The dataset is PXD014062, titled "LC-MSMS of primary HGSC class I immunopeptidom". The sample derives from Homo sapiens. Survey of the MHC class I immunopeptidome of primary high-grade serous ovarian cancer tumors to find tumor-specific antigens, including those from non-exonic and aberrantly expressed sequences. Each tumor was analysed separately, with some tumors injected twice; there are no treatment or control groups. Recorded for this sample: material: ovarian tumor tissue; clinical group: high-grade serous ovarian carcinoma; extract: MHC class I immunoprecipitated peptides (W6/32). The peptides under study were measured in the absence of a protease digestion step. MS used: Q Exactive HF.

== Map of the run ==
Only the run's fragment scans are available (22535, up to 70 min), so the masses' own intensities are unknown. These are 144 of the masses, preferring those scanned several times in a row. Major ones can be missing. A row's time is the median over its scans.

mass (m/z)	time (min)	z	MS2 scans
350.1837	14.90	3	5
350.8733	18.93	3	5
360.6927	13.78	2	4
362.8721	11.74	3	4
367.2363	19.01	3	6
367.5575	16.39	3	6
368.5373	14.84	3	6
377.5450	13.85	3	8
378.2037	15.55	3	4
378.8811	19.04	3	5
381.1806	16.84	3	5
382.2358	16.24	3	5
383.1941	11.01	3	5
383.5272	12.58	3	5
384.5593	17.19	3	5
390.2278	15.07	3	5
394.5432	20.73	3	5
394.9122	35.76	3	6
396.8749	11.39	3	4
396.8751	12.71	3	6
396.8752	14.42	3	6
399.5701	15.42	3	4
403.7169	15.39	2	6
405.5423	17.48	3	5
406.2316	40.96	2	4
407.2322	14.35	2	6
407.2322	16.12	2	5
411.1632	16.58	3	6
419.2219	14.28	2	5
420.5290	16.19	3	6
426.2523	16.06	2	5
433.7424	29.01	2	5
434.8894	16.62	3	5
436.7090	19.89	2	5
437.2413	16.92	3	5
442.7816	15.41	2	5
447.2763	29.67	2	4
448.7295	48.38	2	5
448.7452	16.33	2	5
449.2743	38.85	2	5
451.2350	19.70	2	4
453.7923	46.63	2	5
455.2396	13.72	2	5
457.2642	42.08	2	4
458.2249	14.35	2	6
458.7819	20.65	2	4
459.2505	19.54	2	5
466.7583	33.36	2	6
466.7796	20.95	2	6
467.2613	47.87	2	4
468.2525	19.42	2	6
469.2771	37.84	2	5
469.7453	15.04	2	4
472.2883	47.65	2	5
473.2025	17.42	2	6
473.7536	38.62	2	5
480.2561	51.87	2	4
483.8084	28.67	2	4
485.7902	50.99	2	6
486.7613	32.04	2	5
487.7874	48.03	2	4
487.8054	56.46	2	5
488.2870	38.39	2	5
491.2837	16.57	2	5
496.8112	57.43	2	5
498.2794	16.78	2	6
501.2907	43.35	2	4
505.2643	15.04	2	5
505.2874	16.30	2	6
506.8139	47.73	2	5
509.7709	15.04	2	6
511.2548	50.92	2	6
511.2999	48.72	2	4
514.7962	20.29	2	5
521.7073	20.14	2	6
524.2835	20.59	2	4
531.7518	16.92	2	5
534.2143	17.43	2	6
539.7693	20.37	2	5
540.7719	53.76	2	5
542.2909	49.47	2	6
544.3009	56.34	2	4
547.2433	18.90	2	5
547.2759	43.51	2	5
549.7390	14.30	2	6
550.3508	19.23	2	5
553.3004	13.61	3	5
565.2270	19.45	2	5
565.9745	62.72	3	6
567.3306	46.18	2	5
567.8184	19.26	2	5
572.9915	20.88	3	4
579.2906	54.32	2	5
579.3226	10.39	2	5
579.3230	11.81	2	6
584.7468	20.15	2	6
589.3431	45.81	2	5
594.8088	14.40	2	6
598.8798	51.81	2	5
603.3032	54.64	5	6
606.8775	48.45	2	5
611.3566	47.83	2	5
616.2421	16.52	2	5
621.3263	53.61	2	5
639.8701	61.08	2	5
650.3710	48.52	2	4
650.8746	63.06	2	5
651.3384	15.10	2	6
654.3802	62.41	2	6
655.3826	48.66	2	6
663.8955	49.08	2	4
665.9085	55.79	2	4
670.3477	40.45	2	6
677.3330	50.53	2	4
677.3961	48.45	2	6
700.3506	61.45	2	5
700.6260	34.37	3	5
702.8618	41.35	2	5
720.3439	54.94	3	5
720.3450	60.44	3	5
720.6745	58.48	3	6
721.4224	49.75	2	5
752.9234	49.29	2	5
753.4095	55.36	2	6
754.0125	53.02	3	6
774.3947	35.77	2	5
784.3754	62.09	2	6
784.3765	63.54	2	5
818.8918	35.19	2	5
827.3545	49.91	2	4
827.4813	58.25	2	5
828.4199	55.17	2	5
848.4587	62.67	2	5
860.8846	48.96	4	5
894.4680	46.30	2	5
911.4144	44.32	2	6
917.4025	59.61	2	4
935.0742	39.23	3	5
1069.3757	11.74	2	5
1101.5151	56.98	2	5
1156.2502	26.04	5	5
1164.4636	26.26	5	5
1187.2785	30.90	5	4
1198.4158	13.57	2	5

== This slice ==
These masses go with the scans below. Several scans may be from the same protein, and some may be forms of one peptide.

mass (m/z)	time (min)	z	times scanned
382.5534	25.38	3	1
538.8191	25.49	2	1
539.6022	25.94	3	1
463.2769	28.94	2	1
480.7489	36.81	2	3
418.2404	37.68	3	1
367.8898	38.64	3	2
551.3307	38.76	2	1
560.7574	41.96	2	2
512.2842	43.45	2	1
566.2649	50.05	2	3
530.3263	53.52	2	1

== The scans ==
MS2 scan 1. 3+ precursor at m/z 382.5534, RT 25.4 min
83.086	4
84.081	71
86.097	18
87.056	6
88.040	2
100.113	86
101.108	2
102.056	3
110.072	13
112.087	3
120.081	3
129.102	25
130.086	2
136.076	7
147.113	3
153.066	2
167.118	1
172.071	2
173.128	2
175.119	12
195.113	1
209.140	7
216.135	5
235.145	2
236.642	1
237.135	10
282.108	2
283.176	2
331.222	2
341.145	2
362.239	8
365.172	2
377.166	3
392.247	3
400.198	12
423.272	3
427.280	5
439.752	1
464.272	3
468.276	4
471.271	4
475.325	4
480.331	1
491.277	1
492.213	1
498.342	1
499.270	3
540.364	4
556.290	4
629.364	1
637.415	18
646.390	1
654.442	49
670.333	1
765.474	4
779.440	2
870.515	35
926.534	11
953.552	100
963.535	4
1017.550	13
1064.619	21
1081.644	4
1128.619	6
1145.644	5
Putative peptide: KM[+15.9949]SEPLIRR
Estimated probability: 0.99
Not ruled out: none
From: Mesenteric estrogen-dependent adipogenesis protein (MEDAG, Q5VYS4)
Fragment ions:
ion	m/z
y1 +R	175.12
y2 +R	331.22
y5 +PLI	654.44
y6++ +E	392.25
y7 +S	870.52
y8 +M[+15.9949]	1017.55
b4	492.21
y3-NH3	427.28
y4-NH3	540.36
y5-NH3	637.42
y6-H2O	765.47
y8-CH4SO	953.55
a1	101.11
precursor	1145.64
int(PLIR)	480.33
Imm-K-NH3	84.08
Imm-L/I	86.10
Imm-E	102.06
Imm-R-NH3	112.09

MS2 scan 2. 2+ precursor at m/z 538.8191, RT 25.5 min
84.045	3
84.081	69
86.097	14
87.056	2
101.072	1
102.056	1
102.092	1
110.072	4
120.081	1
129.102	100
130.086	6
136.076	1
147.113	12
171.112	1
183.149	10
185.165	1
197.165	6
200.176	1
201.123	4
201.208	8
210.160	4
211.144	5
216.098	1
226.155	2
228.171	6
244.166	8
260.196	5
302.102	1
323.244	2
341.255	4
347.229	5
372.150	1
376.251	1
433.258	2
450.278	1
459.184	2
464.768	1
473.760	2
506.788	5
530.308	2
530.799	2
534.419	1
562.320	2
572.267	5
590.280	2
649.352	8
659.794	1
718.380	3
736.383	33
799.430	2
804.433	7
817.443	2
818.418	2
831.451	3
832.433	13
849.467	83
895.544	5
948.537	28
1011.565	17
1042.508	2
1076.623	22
Putative peptide: KVISSNTSLK
Estimated probability: 0.99
Not ruled out: none
From: Structural maintenance of chromosomes protein 5 (SMC5, Q8IY18)
Fragment ions:
ion	m/z
y1 +K	147.11
y2 +L	260.20
y3 +S	347.23
y5 +NT	562.32
y6 +S	649.35
y7 +S	736.38
y8 +I	849.47
y9 +V	948.54
b2 +KV	228.17
b3 +I	341.26
b8	817.44
y1-H2O	129.10
y1-NH3	130.09
y7-H2O	718.38
y8-H2O	831.45
b2-H2O	210.16
b2-NH3	211.14
b3-H2O	323.24
b8-H2O	799.43
a2	200.18
precursor-NH3++	530.31
int(IS)	201.12
int(NT)	216.10
Imm-K-NH3	84.08
Imm-L/I	86.10
Imm-N	87.06

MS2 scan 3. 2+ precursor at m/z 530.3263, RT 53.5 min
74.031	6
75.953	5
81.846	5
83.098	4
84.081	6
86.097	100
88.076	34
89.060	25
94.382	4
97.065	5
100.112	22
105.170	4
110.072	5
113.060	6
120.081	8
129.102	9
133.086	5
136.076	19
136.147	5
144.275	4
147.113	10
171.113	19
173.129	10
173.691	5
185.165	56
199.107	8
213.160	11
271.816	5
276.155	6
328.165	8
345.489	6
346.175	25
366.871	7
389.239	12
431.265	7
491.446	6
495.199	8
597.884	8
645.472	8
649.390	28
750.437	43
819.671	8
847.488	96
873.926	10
Putative peptide: VLPTFILEK
Estimated probability: 0.99
Not ruled out: none
From: Oxysterol-binding protein-related protein 11 (OSBPL11, Q9BXB4) (or a close relative)
Fragment ions:
ion	m/z
y1 +K	147.11
y2 +E	276.16
y3 +L	389.24
y5 +FI	649.39
y6 +T	750.44
y7 +P	847.49
b2 +VL	213.16
y1-H2O	129.10
a2	185.17
int(PT-CO)	171.11
int(PT)	199.11
int(PTF-H2O)	328.17
int(PTF)	346.18
Imm-K-NH3	84.08
Imm-L/I	86.10
Imm-F	120.08

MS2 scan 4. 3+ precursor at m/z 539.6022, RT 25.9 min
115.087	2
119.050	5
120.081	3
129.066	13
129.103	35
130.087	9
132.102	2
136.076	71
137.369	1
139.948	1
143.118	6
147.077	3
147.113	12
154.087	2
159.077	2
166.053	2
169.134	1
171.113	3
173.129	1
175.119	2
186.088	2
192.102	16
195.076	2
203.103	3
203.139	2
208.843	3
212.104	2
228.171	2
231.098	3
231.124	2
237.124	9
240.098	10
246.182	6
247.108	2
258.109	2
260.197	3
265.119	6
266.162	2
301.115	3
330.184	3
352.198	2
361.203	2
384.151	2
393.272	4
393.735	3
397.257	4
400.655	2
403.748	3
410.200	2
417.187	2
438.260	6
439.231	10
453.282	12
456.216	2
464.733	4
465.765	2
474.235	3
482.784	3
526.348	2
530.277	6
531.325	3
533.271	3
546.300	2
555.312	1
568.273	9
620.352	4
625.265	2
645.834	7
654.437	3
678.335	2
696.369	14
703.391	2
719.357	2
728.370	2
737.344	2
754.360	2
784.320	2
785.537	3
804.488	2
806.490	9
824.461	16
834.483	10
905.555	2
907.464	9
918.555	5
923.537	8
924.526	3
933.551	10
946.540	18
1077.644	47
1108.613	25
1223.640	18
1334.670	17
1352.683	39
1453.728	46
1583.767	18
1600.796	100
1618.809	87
Putative peptide: no reliable match

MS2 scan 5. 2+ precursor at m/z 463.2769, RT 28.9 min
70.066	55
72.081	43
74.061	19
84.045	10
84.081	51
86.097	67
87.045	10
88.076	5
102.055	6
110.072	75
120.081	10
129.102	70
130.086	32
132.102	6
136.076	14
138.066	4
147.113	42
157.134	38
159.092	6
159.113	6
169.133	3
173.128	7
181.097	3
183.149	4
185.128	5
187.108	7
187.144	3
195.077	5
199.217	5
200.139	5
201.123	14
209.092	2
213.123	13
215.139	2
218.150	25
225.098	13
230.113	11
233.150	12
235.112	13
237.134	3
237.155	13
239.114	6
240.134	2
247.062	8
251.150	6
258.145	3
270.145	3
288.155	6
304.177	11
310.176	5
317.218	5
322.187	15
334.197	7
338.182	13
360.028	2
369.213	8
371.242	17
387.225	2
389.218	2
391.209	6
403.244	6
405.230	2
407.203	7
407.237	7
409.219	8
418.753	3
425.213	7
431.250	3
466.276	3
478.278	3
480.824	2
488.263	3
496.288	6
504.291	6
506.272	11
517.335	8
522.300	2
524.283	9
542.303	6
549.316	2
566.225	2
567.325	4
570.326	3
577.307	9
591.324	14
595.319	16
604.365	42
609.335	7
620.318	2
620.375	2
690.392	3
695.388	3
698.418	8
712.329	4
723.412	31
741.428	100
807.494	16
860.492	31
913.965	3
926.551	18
Putative peptide: ALHSISVAK
Estimated probability: 0.99
Not ruled out: none
From: WASH complex subunit 4 (WASHC4, Q2M389)
Fragment ions:
ion	m/z
y1 +K	147.11
y2 +A	218.15
y3 +V	317.22
y5 +IS	517.34
y6 +S	604.37
y7 +H	741.43
b2 +AL	185.13
b3 +H	322.19
b4 +S	409.22
b5 +I	522.30
b6 +S	609.34
y1-H2O	129.10
y1-NH3	130.09
y2-H2O	200.14
y2-NH3	201.12
y4-NH3	387.23
y7-H2O	723.41
y8-H2O++	418.75
b3-H2O	304.18
b4-H2O	391.21
b5-H2O	504.29
b6-H2O	591.32
b7-H2O	690.39
a2	157.13
int(SV-CO)	159.11
int(SV)	187.11
int(HS)	225.10
int(SVA-H2O)	240.13
int(LH)	251.15
int(SVA)	258.15
int(SIS-H2O)	270.15
int(SIS)	288.16
int(LHS)	338.18
int(HSIS)	425.21
Imm-V	72.08
Imm-K-NH3	84.08
Imm-L/I	86.10
Imm-H	110.07

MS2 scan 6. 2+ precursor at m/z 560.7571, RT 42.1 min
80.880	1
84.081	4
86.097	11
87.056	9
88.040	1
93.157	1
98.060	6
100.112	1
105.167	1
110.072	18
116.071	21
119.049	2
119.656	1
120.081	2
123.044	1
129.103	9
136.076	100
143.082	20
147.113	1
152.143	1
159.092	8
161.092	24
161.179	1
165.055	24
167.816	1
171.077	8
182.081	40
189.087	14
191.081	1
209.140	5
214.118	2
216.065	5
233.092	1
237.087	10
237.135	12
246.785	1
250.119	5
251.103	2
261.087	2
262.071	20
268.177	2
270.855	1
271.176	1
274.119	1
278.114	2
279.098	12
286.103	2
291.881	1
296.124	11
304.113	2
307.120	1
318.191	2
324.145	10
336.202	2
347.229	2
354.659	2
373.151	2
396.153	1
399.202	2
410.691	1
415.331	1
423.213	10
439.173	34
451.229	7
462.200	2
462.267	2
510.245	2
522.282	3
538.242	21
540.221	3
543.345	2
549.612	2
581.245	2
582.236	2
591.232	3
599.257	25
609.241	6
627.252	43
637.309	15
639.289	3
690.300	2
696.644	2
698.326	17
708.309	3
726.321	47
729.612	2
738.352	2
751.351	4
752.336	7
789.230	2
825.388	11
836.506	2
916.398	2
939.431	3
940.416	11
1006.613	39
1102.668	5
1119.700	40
Putative peptide: STDWHVVNY
Estimated probability: 0.99
Not ruled out: none
From: Dedicator of cytokinesis protein 11 (DOCK11, Q5JSL3)
Fragment ions:
ion	m/z
y1 +Y	182.08
y2 +N	296.12
b2 +ST	189.09
b3 +D	304.11
b5 +WH	627.25
b6 +V	726.32
b7 +V	825.39
b8 +N	939.43
y2-H2O	278.11
y2-NH3	279.10
b2-H2O	171.08
b3-H2O	286.10
b5-H2O	609.24
b6-H2O	708.31
b6-H2O++	354.66
a2	161.09
a5	599.26
a6	698.33
int(HV-CO)	209.14
int(VN)	214.12
int(HV)	237.14
int(WH)	324.15
int(HVV)	336.20
int(WHV)	423.21
int(DWH)	439.17
int(WHVV)	522.28
int(DWHV)	538.24
int(TDWH)	540.22
Imm-N	87.06
Imm-D	88.04
Imm-H	110.07
Imm-Y	136.08
Imm-W	159.09

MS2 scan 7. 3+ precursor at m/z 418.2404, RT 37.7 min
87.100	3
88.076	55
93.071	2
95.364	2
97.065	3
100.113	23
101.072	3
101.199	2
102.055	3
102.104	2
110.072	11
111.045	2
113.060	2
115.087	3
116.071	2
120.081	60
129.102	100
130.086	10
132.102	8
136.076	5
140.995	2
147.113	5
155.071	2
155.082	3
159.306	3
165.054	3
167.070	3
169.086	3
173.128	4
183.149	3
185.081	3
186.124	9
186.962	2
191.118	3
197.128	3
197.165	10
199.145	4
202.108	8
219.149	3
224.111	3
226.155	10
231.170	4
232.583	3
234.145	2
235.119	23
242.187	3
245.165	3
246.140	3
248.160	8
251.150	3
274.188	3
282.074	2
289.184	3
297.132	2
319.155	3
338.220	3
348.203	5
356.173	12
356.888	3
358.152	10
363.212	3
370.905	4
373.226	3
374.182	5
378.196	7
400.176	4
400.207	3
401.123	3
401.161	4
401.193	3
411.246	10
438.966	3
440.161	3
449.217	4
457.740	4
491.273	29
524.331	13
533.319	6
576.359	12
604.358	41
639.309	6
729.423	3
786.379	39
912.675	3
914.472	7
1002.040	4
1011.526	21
Putative peptide: KLPKFNFSGSK
Estimated probability: 0.99
Not ruled out: none
From: Neuroblast differentiation-associated protein AHNAK (AHNAK, Q09666)
Fragment ions:
ion	m/z
y1 +K	147.11
y2 +S	234.15
y4 +SG	378.20
y6 +NF	639.31
y7 +F	786.38
y8 +K	914.47
y8++	457.74
y9 +P	1011.53
b2 +KL	242.19
y1-H2O	129.10
y1-NH3	130.09
int(PKF)	373.23
Imm-F	120.08

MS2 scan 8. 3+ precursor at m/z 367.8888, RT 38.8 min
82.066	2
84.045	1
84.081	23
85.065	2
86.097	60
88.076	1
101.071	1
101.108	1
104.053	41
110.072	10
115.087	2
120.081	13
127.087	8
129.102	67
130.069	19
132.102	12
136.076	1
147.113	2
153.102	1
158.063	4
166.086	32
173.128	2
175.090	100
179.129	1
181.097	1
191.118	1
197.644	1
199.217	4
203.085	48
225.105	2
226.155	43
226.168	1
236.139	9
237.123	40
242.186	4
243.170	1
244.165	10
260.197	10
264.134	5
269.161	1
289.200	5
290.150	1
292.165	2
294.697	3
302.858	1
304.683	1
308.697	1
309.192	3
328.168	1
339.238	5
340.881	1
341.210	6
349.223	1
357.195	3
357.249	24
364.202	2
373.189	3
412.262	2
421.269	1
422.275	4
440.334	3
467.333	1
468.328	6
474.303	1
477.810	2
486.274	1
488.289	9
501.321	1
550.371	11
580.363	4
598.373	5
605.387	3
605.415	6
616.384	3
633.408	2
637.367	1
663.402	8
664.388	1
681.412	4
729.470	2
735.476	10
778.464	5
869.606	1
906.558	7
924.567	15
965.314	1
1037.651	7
Putative peptide: M[+15.9949]PKIKMPKI
Estimated probability: 0.99
Not ruled out: none
From: Neuroblast differentiation-associated protein AHNAK (AHNAK, Q09666)
Fragment ions:
ion	m/z
y1 +I	132.10
y2 +K	260.20
y3 +P	357.25
y3++	179.13
y4 +M	488.29
y5 +K	616.38
y5++	308.70
y6 +I	729.47
y8++ +PK	477.81
b3 +M[+15.9949]PK	373.19
b4 +I	486.27
y2-H2O	242.19
y2-NH3	243.17
y3-H2O	339.24
b2-CH4SO	181.10
b3-CH4SO	309.19
b4-CH4SO	422.28
b5-CH4SO	550.37
b6-CH4SO	681.41
b6-H2O++	364.20
b7-CH4SO	778.46
b8-CH4SO	906.56
int(KMP)	357.20
int(PKIK)	467.33
int(KIKM)	501.32
int(PKIKM)	598.37
Imm-K-NH3	84.08
Imm-L/I	86.10
Imm-K	101.11
Imm-M	104.05

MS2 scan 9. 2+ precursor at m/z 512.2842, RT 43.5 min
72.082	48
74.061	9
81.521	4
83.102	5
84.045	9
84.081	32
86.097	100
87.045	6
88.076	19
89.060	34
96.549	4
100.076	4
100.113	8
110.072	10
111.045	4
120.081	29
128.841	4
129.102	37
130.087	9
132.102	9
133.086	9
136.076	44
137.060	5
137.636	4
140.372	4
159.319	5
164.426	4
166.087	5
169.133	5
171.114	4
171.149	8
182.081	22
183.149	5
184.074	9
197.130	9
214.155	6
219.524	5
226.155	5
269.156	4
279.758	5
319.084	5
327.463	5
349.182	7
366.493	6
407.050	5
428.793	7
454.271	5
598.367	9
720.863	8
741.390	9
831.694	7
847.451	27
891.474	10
Putative peptide: no reliable match

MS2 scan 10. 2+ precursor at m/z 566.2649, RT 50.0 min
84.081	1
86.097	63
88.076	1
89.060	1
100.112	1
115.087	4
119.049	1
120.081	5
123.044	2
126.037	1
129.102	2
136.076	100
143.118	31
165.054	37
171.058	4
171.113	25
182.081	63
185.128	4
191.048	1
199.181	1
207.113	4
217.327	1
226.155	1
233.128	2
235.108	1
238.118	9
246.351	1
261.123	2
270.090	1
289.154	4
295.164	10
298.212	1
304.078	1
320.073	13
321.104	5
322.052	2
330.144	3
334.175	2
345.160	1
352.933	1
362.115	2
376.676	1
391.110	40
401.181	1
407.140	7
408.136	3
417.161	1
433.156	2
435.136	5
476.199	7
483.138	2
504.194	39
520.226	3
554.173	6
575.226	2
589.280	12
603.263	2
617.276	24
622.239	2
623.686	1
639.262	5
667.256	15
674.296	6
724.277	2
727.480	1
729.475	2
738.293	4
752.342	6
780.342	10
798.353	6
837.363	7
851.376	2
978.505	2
Putative peptide: none found

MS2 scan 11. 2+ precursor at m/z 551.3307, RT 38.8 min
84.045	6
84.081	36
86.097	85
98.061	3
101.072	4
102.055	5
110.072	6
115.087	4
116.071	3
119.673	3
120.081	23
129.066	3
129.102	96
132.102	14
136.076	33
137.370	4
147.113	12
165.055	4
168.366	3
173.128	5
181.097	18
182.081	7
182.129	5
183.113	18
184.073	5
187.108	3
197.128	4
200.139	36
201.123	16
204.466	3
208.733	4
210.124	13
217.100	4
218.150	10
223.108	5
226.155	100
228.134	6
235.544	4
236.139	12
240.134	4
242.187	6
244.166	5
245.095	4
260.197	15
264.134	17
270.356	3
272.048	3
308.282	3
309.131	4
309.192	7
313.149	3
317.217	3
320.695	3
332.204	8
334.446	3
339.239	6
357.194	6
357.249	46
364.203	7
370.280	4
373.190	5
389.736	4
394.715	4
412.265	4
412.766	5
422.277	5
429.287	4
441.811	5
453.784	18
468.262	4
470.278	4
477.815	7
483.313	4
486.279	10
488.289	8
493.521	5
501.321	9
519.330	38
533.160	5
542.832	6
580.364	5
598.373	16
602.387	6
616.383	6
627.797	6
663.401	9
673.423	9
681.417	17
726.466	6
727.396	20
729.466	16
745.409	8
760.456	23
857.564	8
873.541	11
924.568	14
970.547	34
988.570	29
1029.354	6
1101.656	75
Same neutral mass as scan 8, in a different charge state and at about the same time. The peaks in common include that scan's b4, y1, y2, y3, y4, y5, y6 and y8++.
Putative peptide: M[+15.9949]PKIKMPKI
Estimated probability: 0.99
Not ruled out: none
From: Neuroblast differentiation-associated protein AHNAK (AHNAK, Q09666)
Fragment ions:
ion	m/z
y1 +I	132.10
y2 +K	260.20
y3 +P	357.25
y4 +M	488.29
y5 +K	616.38
y6 +I	729.47
y7 +K	857.56
y7++	429.29
y8++ +P	477.82
b2 +M[+15.9949]P	245.10
b3 +K	373.19
b4 +I	486.28
b6 +KM	745.41
b8 +PK	970.55
y2-H2O	242.19
y3-H2O	339.24
y4-H2O	470.28
b2-CH4SO	181.10
b3-CH4SO	309.19
b4-CH4SO	422.28
b4-H2O	468.26
b6-H2O	727.40
b6-H2O++	364.20
a2	217.10
precursor-CH4SO++	519.33
precursor	1101.66
int(KMP)	357.19
int(KIK)	370.28
int(KIKM)	501.32
int(PKIKM)	598.37
Imm-K-NH3	84.08
Imm-L/I	86.10

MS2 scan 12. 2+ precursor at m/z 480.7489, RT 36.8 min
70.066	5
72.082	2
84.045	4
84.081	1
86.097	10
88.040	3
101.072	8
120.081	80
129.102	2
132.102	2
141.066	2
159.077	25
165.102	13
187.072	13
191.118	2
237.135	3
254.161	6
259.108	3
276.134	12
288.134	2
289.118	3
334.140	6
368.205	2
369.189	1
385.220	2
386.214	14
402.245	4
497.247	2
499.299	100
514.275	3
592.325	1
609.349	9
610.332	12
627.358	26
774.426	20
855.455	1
Putative peptide: EGFQPNRI
Estimated probability: 0.99
Not ruled out: none
From: Fibrillin-3 (FBN3, Q75N90)
Fragment ions:
ion	m/z
y1 +I	132.10
y3 +NR	402.25
y4 +P	499.30
y5 +Q	627.36
y6 +F	774.43
b2 +EG	187.07
b3 +F	334.14
y3-NH3	385.22
y5-NH3	610.33
a2	159.08
int(FQ)	276.13
int(PNR)	368.21
Imm-P	70.07
Imm-E-H2O	84.05
Imm-L/I	86.10
Imm-Q	101.07
Imm-F	120.08

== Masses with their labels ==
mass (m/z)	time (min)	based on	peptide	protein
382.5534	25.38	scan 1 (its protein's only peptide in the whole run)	KM[+15.9949]SEPLIRR	MEDAG (rests on one peptide)
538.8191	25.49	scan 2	KVISSNTSLK	SMC5
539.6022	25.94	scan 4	unknown	-
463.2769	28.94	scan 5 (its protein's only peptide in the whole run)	ALHSISVAK	WASHC4 (rests on one peptide)
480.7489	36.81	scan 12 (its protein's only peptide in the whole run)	EGFQPNRI	FBN3 (rests on one peptide)
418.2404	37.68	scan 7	KLPKFNFSGSK	AHNAK
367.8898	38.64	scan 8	M[+15.9949]PKIKMPKI	AHNAK
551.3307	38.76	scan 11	M[+15.9949]PKIKMPKI	AHNAK
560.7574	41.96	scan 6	STDWHVVNY	DOCK11
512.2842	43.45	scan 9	unknown	-
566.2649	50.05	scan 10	unknown	-
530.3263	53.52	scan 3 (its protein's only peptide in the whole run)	VLPTFILEK	OSBPL11 (or a close relative) (rests on one peptide)

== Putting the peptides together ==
- Scans 7, 8 and 11: 2 peptides of Neuroblast differentiation-associated protein AHNAK (AHNAK, Q09666). These scans cover residues 2766-2774 and 3353-3363 of its 5890 residues.